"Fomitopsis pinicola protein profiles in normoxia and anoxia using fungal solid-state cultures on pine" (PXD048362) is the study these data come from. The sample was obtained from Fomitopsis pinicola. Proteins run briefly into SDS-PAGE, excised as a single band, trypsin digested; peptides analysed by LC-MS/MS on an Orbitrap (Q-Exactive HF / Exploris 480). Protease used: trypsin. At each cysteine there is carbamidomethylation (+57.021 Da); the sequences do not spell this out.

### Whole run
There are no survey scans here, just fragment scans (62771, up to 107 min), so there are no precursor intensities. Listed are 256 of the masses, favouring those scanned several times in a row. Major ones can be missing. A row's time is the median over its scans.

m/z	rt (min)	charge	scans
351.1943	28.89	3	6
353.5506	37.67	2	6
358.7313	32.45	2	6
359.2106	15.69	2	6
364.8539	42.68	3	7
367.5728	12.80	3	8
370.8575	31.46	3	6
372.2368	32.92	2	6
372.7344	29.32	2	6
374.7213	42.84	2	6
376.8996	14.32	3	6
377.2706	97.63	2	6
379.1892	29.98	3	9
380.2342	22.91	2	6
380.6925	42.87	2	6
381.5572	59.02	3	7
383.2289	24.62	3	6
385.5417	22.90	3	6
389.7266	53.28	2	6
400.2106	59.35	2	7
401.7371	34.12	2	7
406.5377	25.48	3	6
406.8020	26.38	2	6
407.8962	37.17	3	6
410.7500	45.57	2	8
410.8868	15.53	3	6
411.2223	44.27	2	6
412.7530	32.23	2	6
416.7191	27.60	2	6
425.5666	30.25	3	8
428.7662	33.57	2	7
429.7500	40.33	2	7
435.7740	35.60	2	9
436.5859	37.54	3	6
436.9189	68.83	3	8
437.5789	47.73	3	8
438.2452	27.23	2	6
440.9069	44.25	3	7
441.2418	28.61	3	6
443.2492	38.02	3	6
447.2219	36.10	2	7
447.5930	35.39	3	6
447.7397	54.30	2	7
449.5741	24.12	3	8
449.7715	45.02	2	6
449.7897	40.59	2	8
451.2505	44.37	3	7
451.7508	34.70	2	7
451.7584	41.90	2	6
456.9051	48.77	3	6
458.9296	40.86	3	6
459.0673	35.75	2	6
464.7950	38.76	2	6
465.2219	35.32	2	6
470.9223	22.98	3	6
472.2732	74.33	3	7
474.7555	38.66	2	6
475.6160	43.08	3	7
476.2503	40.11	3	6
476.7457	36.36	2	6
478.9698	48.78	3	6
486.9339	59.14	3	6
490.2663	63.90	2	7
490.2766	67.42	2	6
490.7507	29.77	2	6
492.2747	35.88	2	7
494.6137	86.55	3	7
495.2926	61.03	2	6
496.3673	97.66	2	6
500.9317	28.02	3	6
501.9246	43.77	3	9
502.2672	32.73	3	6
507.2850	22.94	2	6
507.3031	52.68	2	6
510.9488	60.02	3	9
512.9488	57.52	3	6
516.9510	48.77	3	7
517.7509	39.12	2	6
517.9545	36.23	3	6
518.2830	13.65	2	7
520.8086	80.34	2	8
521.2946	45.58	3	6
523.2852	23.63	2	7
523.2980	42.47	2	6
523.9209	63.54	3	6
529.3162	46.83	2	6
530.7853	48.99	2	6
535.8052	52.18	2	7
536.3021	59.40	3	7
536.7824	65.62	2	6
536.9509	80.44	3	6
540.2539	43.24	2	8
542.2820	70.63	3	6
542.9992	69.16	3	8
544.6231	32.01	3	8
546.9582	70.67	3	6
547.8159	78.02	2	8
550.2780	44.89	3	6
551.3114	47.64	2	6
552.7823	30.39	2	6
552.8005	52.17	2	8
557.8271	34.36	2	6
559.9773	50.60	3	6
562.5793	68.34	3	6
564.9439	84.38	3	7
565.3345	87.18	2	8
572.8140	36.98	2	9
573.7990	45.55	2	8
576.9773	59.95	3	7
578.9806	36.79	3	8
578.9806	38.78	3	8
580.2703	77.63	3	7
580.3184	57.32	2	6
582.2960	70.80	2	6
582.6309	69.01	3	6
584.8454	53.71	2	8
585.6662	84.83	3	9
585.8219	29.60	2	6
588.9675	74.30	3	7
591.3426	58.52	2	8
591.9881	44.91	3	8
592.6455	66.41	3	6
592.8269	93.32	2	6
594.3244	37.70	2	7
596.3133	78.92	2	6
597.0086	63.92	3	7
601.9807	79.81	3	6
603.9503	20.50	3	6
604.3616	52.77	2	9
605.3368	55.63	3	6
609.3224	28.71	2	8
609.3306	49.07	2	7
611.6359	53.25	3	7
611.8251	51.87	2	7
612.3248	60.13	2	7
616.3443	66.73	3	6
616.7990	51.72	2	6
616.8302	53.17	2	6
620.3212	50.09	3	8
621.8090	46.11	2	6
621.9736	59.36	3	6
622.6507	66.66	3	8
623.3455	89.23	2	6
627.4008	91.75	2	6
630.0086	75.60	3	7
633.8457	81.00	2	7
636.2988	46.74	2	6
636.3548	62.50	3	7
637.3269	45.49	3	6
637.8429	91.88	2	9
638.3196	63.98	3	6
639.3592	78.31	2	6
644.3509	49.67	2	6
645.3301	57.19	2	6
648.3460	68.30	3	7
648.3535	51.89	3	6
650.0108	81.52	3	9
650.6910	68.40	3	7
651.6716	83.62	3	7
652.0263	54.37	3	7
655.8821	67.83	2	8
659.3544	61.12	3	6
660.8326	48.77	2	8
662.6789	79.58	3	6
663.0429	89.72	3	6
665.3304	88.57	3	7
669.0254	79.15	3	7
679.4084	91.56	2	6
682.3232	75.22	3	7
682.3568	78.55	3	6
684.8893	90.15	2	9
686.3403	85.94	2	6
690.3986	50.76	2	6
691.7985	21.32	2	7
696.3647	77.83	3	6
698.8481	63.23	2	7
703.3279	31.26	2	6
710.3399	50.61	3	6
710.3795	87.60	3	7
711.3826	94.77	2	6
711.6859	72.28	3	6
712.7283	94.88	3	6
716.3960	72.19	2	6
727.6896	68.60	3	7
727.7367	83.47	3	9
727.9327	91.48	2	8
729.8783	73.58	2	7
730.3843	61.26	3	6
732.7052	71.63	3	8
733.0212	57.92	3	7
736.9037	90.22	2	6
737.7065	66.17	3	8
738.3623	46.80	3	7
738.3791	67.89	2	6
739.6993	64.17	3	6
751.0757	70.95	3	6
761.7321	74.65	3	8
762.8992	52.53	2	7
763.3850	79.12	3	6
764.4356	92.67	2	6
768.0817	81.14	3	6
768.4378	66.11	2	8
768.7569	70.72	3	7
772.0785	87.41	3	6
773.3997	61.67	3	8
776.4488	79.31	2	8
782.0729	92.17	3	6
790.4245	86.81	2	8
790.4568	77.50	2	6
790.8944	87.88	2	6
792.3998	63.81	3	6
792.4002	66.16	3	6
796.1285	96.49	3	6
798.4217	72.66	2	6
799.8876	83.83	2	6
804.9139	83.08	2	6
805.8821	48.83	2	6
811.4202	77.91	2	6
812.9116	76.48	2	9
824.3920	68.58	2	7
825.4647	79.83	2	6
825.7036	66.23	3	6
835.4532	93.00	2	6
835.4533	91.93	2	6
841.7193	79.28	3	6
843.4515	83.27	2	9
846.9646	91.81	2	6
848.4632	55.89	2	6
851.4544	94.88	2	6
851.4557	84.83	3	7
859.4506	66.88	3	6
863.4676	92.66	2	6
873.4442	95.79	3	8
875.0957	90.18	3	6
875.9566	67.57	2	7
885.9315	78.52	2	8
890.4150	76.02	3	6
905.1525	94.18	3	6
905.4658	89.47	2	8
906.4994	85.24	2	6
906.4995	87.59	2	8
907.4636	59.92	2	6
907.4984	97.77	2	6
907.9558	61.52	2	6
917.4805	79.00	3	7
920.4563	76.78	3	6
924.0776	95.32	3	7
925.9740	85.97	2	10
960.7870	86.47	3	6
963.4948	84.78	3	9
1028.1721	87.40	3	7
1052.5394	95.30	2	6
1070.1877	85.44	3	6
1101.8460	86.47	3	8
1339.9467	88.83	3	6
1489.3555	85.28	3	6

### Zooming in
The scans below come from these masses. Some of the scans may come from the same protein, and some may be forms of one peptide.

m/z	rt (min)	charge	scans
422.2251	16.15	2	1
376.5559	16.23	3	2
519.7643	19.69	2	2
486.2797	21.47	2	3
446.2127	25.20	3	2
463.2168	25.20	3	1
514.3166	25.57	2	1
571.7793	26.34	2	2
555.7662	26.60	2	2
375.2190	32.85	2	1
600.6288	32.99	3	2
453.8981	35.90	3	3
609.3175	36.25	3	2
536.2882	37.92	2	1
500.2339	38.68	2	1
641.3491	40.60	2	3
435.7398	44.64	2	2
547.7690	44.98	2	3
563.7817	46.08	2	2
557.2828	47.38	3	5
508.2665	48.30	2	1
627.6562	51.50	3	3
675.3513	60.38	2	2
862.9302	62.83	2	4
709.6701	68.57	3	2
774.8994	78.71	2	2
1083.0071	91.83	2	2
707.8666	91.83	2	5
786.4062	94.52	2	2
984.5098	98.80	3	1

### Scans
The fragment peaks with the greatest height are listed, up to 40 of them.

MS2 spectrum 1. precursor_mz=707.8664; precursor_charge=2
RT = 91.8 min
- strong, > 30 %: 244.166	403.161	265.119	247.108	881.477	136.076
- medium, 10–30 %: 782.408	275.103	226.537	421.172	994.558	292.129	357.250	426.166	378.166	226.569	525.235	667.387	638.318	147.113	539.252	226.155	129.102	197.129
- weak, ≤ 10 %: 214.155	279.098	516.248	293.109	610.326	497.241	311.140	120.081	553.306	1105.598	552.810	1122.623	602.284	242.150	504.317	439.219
Identified fragments: y2 244.166, b3-H2O 403.161, a2 265.119, y7 881.477, Imm-Y 136.076, y6 782.408, b2-H2O 275.103, b3 421.172, y8 994.558, internal YQ 292.129, y3 357.250, internal DYF 426.166, internal VDY 378.166, internal VDYF 525.235, y5 667.387, y1 147.113, internal DYFL 539.252, y2-H2O 226.155, y1-H2O 129.102, internal QI-CO 214.155, internal DY 279.098, b4-H2O 516.248, b2 293.109, internal YF 311.140, Imm-F 120.081, y9-NH3++ 553.306, y9-NH3 1105.598, y9-H2O++ 552.810, y9 1122.623, internal QI 242.150, y4 504.317
Rank 1: EYQIVDYFLPK (0.99)

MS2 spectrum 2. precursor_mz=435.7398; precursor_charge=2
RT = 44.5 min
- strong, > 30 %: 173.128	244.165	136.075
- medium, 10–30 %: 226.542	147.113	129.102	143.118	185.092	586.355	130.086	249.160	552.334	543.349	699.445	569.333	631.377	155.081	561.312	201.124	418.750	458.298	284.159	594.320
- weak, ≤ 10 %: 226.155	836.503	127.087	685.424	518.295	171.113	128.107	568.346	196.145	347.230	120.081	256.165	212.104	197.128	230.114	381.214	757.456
Identified fragments: Imm-Y 136.075, y1 147.113, y1-H2O 129.102, y1-NH3 130.086, a2 249.160, y5 594.320, Imm-F 120.081, y3 381.214
Rank 1: YLVNFSK (0.80)
Apparently also in the isolation window: TVGPLHGVPVSIK/3 at m/z 435.26, with b2 201.124, y3 347.230, y5 543.349, y7 699.445, y8 836.503

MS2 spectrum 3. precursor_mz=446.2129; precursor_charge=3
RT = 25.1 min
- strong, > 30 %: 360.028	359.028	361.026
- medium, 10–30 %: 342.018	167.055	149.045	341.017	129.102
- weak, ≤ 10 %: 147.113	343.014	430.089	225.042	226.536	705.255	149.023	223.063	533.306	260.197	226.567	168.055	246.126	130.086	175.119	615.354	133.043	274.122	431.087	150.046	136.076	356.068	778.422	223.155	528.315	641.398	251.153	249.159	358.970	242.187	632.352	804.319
Identified fragments: y1-H2O 129.102, y1 147.113, b6 705.255, y4 533.306, y2 260.197, y1-NH3 130.086, y5-NH3 615.354, a1 133.043, y2-H2O 242.187, b7 804.319
Rank 1: CAKDDDVCILK (0.90)

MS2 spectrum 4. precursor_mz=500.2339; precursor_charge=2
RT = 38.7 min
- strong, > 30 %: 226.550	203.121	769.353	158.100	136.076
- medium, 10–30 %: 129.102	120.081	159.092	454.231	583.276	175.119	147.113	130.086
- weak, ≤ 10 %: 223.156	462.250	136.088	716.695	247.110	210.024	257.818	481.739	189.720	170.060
Identified fragments: a2 203.121, y6 769.353, Imm-Y 136.076, y1-H2O 129.102, Imm-W 159.092, y4 454.231, y5 583.276, y1 147.113, y1-NH3 130.086
Rank 1: MVWEGSYK (0.99)

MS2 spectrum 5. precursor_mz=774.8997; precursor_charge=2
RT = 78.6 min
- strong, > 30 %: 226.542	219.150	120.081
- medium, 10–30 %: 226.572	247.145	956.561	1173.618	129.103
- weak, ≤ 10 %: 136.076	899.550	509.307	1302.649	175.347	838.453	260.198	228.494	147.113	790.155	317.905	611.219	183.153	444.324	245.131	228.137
Identified fragments: a2 219.150, Imm-F 120.081, b2 247.145, y9 956.561, y11 1173.618, y1-H2O 129.103, y8 899.550, y12 1302.649, y2 260.198, y1 147.113, y4 444.324, internal QV 228.137
Rank 1: VFEGCGPQVMALLK (0.99)

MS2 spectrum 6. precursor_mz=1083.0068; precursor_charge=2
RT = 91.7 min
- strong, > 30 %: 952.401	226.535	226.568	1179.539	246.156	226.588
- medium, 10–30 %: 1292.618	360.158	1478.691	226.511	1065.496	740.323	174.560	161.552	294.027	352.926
Identified fragments: y8 952.401, y10 1179.539, y2 246.156, y11 1292.618, b3 360.158, y13 1478.691, y9 1065.496, y6 740.323
Rank 1: LMDIDVDALNIPDTDYDAR (0.90)

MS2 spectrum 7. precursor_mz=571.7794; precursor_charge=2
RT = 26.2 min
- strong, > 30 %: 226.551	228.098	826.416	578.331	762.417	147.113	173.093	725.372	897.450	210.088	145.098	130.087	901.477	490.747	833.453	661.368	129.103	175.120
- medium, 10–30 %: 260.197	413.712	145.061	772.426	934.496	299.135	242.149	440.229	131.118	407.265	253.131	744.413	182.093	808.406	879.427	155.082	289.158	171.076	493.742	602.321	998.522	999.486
Identified fragments: b3-H2O 228.098, y7 826.416, y5 578.331, y7-CH4SO 762.417, y1 147.113, internal TA 173.093, y6 725.372, y8 897.450, internal TA-CO 145.098, y1-NH3 130.087, y9-H2O++ 490.747, y8-CH4SO 833.453, y6-CH4SO 661.368, y1-H2O 129.103, y2 260.197, y7++ 413.712, b2 145.061, y9-CH4SO 934.496, b4-H2O 299.135, y8-H2O++ 440.229, y3 407.265, y7-H2O 808.406, y8-H2O 879.427, internal TA-H2O 155.082
Rank 1: GSTATM(+15.99)GNFLK (0.99)

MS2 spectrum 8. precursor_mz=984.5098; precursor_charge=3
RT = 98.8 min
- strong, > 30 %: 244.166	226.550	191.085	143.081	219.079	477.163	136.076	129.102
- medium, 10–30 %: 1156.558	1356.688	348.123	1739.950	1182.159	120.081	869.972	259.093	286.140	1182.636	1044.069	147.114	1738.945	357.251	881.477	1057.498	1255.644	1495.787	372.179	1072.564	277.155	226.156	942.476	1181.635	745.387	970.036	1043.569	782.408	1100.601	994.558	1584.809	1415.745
Compared with scan 1, this peptide measures about 1536.79 Da heavier. The peaks in common include that scan's y1, y2, y3, y6, y7 and y8.
Identified fragments: y2 244.166, a2 191.085, b2 219.079, b4 477.163, Imm-Y 136.076, y1-H2O 129.102, b3 348.123, y14 isotope 1739.950, Imm-F 120.081, y14++ 869.972, internal EE 259.093, y17++ isotope 1044.069, y1 147.114, y14 1738.945, y3 357.251, y7 881.477, internal EEI 372.179, internal IY 277.155, y2-H2O 226.156, y19++ 1181.635, internal PVKEYQ 745.387, y16++ 970.036, y17++ 1043.569, y6 782.408, y8 994.558
Rank 1: SMEEIYLFSLPVKEYQIVDYFLPK (0.99)

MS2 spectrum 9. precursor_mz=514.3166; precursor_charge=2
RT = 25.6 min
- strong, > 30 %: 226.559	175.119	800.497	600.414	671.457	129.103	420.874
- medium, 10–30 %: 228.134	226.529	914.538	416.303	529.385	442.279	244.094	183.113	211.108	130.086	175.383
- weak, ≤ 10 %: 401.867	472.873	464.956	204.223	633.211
Identified fragments: y1 175.119, y7 800.497, y5 600.414, y6 671.457, b2 228.134, y8 914.538, y3 416.303, y4 529.385, internal NE 244.094, b2-NH3 211.108
Rank 1: LNEAAILKR (0.99)

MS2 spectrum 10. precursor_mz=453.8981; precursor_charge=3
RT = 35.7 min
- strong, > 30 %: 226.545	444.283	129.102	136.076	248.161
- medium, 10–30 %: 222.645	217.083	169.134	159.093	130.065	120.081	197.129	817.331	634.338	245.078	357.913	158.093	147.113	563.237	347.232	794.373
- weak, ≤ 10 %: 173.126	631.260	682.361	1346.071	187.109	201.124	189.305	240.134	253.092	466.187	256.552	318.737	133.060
Identified fragments: y4 444.283, y1-H2O 129.102, y2 248.161, y4++ 222.645, a2 217.083, Imm-W 159.093, b6 817.331, b2 245.078, y1 147.113, y3 347.232, b5 631.260
Rank 1: DEEKEWVPVTK (0.99)

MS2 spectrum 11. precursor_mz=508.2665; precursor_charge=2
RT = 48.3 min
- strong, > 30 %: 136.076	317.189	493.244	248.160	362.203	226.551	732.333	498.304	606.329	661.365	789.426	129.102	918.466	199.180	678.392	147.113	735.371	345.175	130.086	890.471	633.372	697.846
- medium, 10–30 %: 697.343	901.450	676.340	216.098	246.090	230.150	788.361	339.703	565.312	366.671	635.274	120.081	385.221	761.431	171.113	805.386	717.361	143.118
Identified fragments: y6 732.333, y6++ 366.671, y5 635.274, b2 171.113, a2 143.118
Rank 1: GLIPMEEAR (0.70)

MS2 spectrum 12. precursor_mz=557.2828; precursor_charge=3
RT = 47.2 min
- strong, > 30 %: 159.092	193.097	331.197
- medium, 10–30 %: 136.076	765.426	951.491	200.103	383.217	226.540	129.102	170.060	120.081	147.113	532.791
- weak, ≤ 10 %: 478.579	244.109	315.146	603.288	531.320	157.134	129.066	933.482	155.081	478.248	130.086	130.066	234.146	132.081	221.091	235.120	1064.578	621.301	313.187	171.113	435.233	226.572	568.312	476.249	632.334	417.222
Identified fragments: Imm-W 159.092, a2 193.097, y3 331.197, Imm-Y 136.076, y7 765.426, y9 951.491, internal GAA 200.103, y7++ 383.217, y1-H2O 129.102, y1 147.113, y10++ 532.791, internal WG 244.109, internal WGA 315.146, y5 531.320, internal GA 129.066, y9-H2O 933.482, y1-NH3 130.086, y2 234.146, b2 221.091, internal PH 235.120, y10 1064.578, y3-H2O 313.187, internal LG 171.113, internal PHTV 435.233, y11++ 568.312, y9++ 476.249, y13++ 632.334
Rank 1: GYWGAALGEPHTVPSK (0.99)

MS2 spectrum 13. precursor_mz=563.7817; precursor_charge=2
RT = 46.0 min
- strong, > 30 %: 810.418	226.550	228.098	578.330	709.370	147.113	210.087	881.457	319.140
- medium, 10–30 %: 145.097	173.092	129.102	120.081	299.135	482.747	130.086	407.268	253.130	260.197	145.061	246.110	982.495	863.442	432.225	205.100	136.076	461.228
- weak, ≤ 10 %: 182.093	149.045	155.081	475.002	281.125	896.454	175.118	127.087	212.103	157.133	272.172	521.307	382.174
Relative to scan 7, this peptide measures about 16.00 Da lighter. The peaks in common include that scan's b2, y1, y2, y3 and y5. Moved by the same mass: scan 7's y6 to 709.370, y7 to 810.418, y8 to 881.457.
Identified fragments: y7 810.418, b3-H2O 228.098, y5 578.330, y6 709.370, y1 147.113, y8 881.457, internal GNF 319.140, internal TA-CO 145.097, internal TA 173.092, y1-H2O 129.102, Imm-F 120.081, b4-H2O 299.135, y9-H2O++ 482.747, y1-NH3 130.086, y3 407.268, y2 260.197, b2 145.061, b3 246.110, y9 982.495, y8-H2O 863.442, y8-H2O++ 432.225, internal TA-H2O 155.081, y4 521.307
Rank 1: GSTATMGNFLK (0.99)

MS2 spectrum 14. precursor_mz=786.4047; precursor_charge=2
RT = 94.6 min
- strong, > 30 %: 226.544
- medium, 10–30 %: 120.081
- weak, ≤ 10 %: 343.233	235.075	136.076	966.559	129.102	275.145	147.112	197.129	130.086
Identified fragments: Imm-F 120.081, y3 343.233, b2 235.075, Imm-Y 136.076, y8 966.559, y1-H2O 129.102, y1 147.112, y1-NH3 130.086
Rank 1: SM(+15.99)EEIYLFSLPVK (0.90)

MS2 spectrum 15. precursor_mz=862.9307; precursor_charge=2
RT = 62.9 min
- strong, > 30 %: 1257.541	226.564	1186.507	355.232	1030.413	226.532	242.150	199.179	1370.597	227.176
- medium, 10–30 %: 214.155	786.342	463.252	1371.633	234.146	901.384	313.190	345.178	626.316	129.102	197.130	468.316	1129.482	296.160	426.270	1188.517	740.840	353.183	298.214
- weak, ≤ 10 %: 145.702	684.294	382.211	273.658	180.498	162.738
Identified fragments: y11 1257.541, y10 1186.507, b3 355.232, y8 1030.413, internal LQ 242.150, a2 199.179, b2 227.176, internal LQ-CO 214.155, y6 786.342, y4 463.252, y2 234.146, y7 901.384, internal QLA 313.190, y3-NH3 345.178, y5 626.316, y1-H2O 129.102, b4 468.316, y9 1129.482, internal LQLA 426.270, y13-H2O++ 740.840
Rank 1: LLQLAGVEDCYTQSK (0.99)

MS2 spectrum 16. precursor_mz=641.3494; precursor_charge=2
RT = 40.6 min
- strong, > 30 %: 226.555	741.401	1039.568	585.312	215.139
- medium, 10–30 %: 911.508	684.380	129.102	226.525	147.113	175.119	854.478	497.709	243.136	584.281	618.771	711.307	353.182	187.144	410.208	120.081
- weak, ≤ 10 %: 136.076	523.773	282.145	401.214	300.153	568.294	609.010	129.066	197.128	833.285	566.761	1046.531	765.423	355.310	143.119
Identified fragments: y8 741.401, y12 1039.568, y6 585.312, a2 215.139, y10 911.508, y7 684.380, y1 175.119, y9 854.478, b2 243.136, b4-H2O 353.182, b5-H2O 410.208, b3-H2O 282.145, b3 300.153, internal GA 129.066
Rank 1: EIGAGIGVGPNAAR (0.99)

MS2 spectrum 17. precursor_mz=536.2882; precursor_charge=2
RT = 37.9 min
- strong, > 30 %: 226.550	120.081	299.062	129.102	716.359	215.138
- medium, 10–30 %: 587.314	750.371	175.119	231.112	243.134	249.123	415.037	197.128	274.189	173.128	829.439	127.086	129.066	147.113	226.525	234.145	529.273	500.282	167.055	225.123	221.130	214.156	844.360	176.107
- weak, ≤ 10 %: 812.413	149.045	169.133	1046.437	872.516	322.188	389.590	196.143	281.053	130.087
Identified fragments: y6 716.359, a2 215.138, y5 587.314, y1 175.119, b2 243.134, y2 274.189, y7 829.439, y4 500.282, b2-H2O 225.123, y7-NH3 812.413
Rank 1: ELIESPEVR (0.99)

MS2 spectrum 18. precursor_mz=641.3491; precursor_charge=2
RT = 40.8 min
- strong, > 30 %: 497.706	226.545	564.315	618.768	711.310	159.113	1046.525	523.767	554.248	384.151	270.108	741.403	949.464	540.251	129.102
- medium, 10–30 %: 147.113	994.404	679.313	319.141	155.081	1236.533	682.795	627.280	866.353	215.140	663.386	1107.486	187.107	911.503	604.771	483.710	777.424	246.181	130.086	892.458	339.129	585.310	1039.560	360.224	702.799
Same precursor as scan 16 and at about the same time. Shared peaks include that scan's y6, y8, y10 and y12.
Identified fragments: y8 741.403, a2 215.140, y10 911.503, y6 585.310, y12 1039.560
Rank 1: EIGAGIGVGPNAAR (0.90)

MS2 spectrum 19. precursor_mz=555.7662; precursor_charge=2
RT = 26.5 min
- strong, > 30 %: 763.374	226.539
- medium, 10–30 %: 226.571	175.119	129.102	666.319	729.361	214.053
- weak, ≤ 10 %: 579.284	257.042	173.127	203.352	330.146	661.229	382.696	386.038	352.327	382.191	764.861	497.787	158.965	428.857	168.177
Identified fragments: y7 763.374, y1 175.119, y6 666.319, y5 579.284, a2 173.127, b3-H2O 330.146, y7++ 382.191
Rank 1: VTM(+15.99)PSAEFGR (0.90)

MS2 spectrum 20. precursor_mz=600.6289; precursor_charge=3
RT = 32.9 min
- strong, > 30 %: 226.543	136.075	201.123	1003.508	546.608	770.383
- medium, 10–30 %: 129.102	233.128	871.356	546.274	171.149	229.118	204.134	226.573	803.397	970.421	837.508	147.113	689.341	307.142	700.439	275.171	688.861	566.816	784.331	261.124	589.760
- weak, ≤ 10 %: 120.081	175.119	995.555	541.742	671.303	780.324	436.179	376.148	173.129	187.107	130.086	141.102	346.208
Identified fragments: Imm-Y 136.075, y15+++ isotope 546.608, y14++ 770.383, y1-H2O 129.102, a2 233.128, y15+++ 546.274, y2 204.134, y8 837.508, y1 147.113, y7 700.439, y3 275.171, y13++ 688.861, y11++ 566.816, b2 261.124, y10 995.555, b11++ 671.303, internal PYD 376.148, y2-NH3 187.107, y1-NH3 130.086, y4 346.208
Rank 1: YPYDEHSAHLQLAAGK (0.99)

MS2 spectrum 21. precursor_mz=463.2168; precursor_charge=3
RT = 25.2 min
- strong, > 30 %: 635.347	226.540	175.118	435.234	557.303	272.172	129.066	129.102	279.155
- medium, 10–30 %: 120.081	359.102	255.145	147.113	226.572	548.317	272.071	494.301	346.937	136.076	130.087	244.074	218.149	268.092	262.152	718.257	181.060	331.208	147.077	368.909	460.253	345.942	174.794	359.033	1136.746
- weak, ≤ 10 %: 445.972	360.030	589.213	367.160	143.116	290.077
Identified fragments: y1 175.118, y5 557.303, y5++ 279.155, b6 718.257, y3 331.208, y4 460.253, b5 589.213
Rank 1: KDDDDELPEGVR (0.99)

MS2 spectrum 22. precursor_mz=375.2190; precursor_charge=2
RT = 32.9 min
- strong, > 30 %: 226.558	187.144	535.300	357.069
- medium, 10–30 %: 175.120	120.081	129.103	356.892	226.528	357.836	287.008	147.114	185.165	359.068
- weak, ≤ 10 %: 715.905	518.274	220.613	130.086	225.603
Identified fragments: none
Rank 1: not identified

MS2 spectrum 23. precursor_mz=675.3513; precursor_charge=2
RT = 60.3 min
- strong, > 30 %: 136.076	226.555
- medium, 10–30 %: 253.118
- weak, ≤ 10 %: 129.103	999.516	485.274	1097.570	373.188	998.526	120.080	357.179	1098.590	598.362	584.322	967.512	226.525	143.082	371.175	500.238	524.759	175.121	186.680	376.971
Identified fragments: Imm-Y 136.076, y2 253.118, b11 1097.570, b10 998.526, internal AEGV 357.179, b2 143.082, b5 500.238
Rank 1: AAIDELKAEGVYA (0.90)

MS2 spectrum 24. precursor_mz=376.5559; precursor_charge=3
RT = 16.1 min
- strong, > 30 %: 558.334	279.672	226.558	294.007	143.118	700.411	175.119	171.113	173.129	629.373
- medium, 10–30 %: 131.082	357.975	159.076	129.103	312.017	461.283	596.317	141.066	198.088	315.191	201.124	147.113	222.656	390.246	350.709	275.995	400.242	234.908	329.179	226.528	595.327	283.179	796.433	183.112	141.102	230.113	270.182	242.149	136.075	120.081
Identified fragments: y5 558.334, y5++ 279.672, internal GL-CO 143.118, y7 700.411, y1 175.119, internal GL 171.113, y6 629.373, a2 131.082, b2 159.076, y4 461.283, b2-H2O 141.066, b3-H2O 198.088, y6++ 315.191, y3 390.246, y7++ 350.709, y8++ 400.242, b4 329.179, internal GLV 270.182, internal VAA 242.149
Rank 1: GTGLVAAPASKR (0.99)

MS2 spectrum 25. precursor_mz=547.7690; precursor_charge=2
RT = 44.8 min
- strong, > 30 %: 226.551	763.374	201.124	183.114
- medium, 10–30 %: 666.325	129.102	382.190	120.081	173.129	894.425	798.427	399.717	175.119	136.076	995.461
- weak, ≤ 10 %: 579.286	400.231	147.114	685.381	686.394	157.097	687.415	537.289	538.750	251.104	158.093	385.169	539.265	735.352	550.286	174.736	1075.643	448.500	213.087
Compared with scan 19, the neutral mass is about 15.99 Da lighter. The peaks in common include scan 19's y1, y5, y6, y7 and y7++.
Identified fragments: y7 763.374, b2 201.124, b2-H2O 183.114, y6 666.325, y7++ 382.190, Imm-F 120.081, a2 173.129, y8 894.425, y1 175.119, y9 995.461, y5 579.286, y1-NH3 158.093, internal PSAE 385.169
Rank 1: VTMPSAEFGR (0.99)

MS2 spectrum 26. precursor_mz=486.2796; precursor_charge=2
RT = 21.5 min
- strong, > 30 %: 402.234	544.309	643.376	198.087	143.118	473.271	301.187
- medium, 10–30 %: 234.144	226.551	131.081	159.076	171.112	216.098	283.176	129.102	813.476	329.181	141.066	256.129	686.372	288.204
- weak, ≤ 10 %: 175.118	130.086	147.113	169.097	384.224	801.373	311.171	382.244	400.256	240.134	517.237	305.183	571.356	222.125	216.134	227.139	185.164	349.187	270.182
Compared with scan 24, this peptide measures about 156.10 Da lighter. Recurring here: scan 24's b2 and b4. Moved by the same mass: that scan's y3 to 234.144 (y2 here), y4 to 305.183 (y3 here), y5 to 402.234 (y4 here), y6 to 473.271 (y5 here), y7 to 544.309 (y6 here).
Identified fragments: y4 402.234, y6 544.309, y7 643.376, b3-H2O 198.087, internal GL-CO 143.118, y5 473.271, a4 301.187, y2 234.144, a2 131.081, b2 159.076, internal GL 171.112, b3 216.098, y1-H2O 129.102, y9 813.476, b4 329.181, b2-H2O 141.066, internal PAS 256.129, y1-NH3 130.086, y1 147.113, internal AP 169.097, y4-H2O 384.224, b4-H2O 311.171, internal AAP 240.134, y3 305.183, y2-H2O 216.134, internal GLV 270.182
Rank 1: GTGLVAAPASK (0.99)

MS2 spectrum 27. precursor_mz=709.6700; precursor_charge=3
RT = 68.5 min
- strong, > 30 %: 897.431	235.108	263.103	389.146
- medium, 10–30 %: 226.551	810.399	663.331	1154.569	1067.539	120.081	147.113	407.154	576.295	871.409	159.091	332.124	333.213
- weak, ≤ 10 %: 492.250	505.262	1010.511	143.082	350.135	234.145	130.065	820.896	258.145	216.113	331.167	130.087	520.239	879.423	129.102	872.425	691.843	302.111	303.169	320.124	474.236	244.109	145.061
Identified fragments: Imm-F 120.081, y1 147.113, y14++ 871.409, Imm-W 159.091, y3 333.213, b2 143.082, y2 234.145, y13++ 820.896, y1-NH3 130.087, y1-H2O 129.102, y11++ 691.843
Rank 1: AAGWTEEFNDRPICFVSK (0.90)

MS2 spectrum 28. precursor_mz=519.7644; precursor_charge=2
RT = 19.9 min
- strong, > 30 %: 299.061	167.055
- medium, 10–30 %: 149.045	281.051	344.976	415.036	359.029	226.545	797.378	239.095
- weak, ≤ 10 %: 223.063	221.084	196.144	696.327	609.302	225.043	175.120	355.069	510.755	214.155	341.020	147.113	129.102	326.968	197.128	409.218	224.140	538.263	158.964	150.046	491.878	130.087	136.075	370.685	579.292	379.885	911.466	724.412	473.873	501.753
Identified fragments: y7 797.378, y6 696.327, y5 609.302, y1 175.120, parent-H2O++ 510.755, a2 214.155, y3 409.218, b2-H2O 224.140, y4 538.263, Imm-Y 136.075
Rank 1: QITSAEYAR (0.90)

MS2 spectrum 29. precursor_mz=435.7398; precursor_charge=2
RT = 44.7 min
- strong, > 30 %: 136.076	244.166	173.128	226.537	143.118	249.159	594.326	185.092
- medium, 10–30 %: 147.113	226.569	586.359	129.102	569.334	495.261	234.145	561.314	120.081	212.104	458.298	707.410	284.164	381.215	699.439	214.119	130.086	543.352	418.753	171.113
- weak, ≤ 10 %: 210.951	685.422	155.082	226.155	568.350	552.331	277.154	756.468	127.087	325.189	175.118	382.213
Identified fragments: Imm-Y 136.076, a2 249.159, y5 594.326, y1 147.113, y1-H2O 129.102, y4 495.261, y2 234.145, Imm-F 120.081, y6 707.410, y3 381.215, y1-NH3 130.086, b2 277.154
Rank 1: YLVNFSK (0.99)

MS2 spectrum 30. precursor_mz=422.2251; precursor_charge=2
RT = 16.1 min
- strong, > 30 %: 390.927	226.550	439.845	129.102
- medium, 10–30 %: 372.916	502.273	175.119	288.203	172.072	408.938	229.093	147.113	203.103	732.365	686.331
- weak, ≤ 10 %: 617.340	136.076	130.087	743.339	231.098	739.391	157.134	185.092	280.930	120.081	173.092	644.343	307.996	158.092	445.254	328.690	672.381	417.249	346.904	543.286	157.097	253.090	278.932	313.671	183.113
Identified fragments: y6 502.273, y1 175.119, b2 172.072, b3 229.093, y1-NH3 158.092, y5 445.254, y8 672.381
Rank 1: NGGLGGGVGR (0.99)

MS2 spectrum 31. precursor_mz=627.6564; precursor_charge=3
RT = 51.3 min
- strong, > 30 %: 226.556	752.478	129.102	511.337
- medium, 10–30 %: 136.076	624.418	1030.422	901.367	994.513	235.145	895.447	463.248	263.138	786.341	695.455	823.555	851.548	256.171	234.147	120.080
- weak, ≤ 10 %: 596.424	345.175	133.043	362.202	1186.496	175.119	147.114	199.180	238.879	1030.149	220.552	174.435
Relative to scan 15, the neutral mass is about 156.10 Da heavier. Shared peaks include that scan's y2, y4, y6, y7, y8 and y10. Moved by the same mass: that scan's b3 to 511.337 (b4 here), b4 to 624.418 (b5 here).
Identified fragments: b7 752.478, y1-H2O 129.102, b4 511.337, Imm-Y 136.076, b5 624.418, y8 1030.422, y7 901.367, y4 463.248, y6 786.341, b6 695.455, a8 823.555, b8 851.548, b4++ 256.171, y2 234.147, a5 596.424, y3-NH3 345.175, Imm-C(cam) 133.043, y3 362.202, y10 1186.496, y1 147.114
Rank 1: RLLQLAGVEDCYTQSK (0.99)

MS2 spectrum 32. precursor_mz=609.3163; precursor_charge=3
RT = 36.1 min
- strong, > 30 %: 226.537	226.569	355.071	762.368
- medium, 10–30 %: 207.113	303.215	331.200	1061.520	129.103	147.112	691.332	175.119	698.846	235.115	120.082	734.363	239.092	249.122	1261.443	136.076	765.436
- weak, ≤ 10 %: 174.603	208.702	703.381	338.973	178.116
Compared with scan 12, this peptide measures about 156.10 Da heavier. The peaks in common include that scan's y1, y3 and y7.
Identified fragments: b7 762.368, y3 331.200, b10 1061.520, y1-H2O 129.103, y1 147.112, b6 691.332, b13++ 698.846, Imm-Y 136.076, y7 765.436
Rank 1: RGYWGAALGEPHTVPSK (0.90)

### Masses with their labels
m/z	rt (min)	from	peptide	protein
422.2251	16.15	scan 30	NGGLGGGVGR	Protein PNS1 (S8DKN4)
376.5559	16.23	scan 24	GTGLVAAPASKR	Small ribosomal subunit protein uS5 (S8FUW7)
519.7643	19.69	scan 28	QITSAEYAR	non-specific serine/threonine protein kinase (S8FMZ4)
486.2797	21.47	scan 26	GTGLVAAPASK	Small ribosomal subunit protein uS5 (S8FUW7)
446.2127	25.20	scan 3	CAKDDDVCILK	DNA sliding clamp PCNA (S8DW16)
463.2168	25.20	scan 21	KDDDDELPEGVR	DNA sliding clamp PCNA (S8DW16)
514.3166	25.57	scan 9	LNEAAILKR	DNA sliding clamp PCNA (S8DW16)
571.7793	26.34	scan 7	GSTATM(+15.99)GNFLK	Small ribosomal subunit protein uS5 (S8FUW7)
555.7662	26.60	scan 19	VTM(+15.99)PSAEFGR	DNA sliding clamp PCNA (S8DW16)
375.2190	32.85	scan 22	no label	-
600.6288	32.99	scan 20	YPYDEHSAHLQLAAGK	Small ribosomal subunit protein uS5 (S8FUW7)
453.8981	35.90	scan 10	DEEKEWVPVTK	Small ribosomal subunit protein uS5 (S8FUW7)
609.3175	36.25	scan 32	RGYWGAALGEPHTVPSK	Small ribosomal subunit protein uS5 (S8FUW7)
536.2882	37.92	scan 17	ELIESPEVR	non-specific serine/threonine protein kinase (S8FMZ4)
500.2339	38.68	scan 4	MVWEGSYK	FAD/NAD-binding domain-containing protein (S8FJK7)
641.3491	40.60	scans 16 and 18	EIGAGIGVGPNAAR	FAD/NAD-binding domain-containing protein (S8FJK7)
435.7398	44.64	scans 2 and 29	YLVNFSK	DNA sliding clamp PCNA (S8DW16)
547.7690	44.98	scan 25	VTMPSAEFGR	DNA sliding clamp PCNA (S8DW16)
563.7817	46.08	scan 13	GSTATMGNFLK	Small ribosomal subunit protein uS5 (S8FUW7)
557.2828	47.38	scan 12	GYWGAALGEPHTVPSK	Small ribosomal subunit protein uS5 (S8FUW7)
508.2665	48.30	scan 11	GLIPMEEAR (uncertain)	FAD/NAD-binding domain-containing protein (S8FJK7), if the peptide is right
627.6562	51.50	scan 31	RLLQLAGVEDCYTQSK	Small ribosomal subunit protein uS5 (S8FUW7)
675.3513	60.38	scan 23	AAIDELKAEGVYA	FAD/NAD-binding domain-containing protein (S8FJK7)
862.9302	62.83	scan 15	LLQLAGVEDCYTQSK	Small ribosomal subunit protein uS5 (S8FUW7)
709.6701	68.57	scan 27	AAGWTEEFNDRPICFVSK	FAD/NAD-binding domain-containing protein (S8FJK7)
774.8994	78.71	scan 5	VFEGCGPQVMALLK	FAD/NAD-binding domain-containing protein (S8FJK7)
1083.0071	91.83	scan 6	LMDIDVDALNIPDTDYDAR	DNA sliding clamp PCNA (S8DW16)
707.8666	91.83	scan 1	EYQIVDYFLPK	Small ribosomal subunit protein uS5 (S8FUW7)
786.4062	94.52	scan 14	SM(+15.99)EEIYLFSLPVK	Small ribosomal subunit protein uS5 (S8FUW7)
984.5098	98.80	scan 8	SMEEIYLFSLPVKEYQIVDYFLPK	Small ribosomal subunit protein uS5 (S8FUW7)

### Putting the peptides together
- Scans 1, 7, 8, 10, 12, 13, 14, 15, 20, 24, 26, 31 and 32: 12 peptides of Small ribosomal subunit protein uS5 (FOMPIDRAFT_1021696, S8FUW7, Fomitopsis schrenkii). These scans cover residues 32-42, 54-77, 143-159, 177-214 and 240-255 of its 258 residues.
- Scans 3, 6, 9, 19, 21, 25 and 29: 6 peptides of DNA sliding clamp PCNA (FOMPIDRAFT_1168664, S8DW16, Fomitopsis schrenkii). These scans cover residues 6-14, 81-91, 118-146, 294-305 and 320-326 of its 366 residues. Scan 2 may belong here too.
- Scans 4, 5, 16, 18, 23 and 27: 5 peptides of FAD/NAD-binding domain-containing protein (FOMPIDRAFT_151478, S8FJK7, Fomitopsis schrenkii). These scans cover residues 47-60, 206-223, 274-287, 371-378 and 418-430 of its 430 residues. Scan 11 may belong here too.
- Scans 17 and 28: 2 peptides of non-specific serine/threonine protein kinase (FOMPIDRAFT_1024135, S8FMZ4, Fomitopsis schrenkii). These scans cover residues 66-74 and 113-121 of its 541 residues.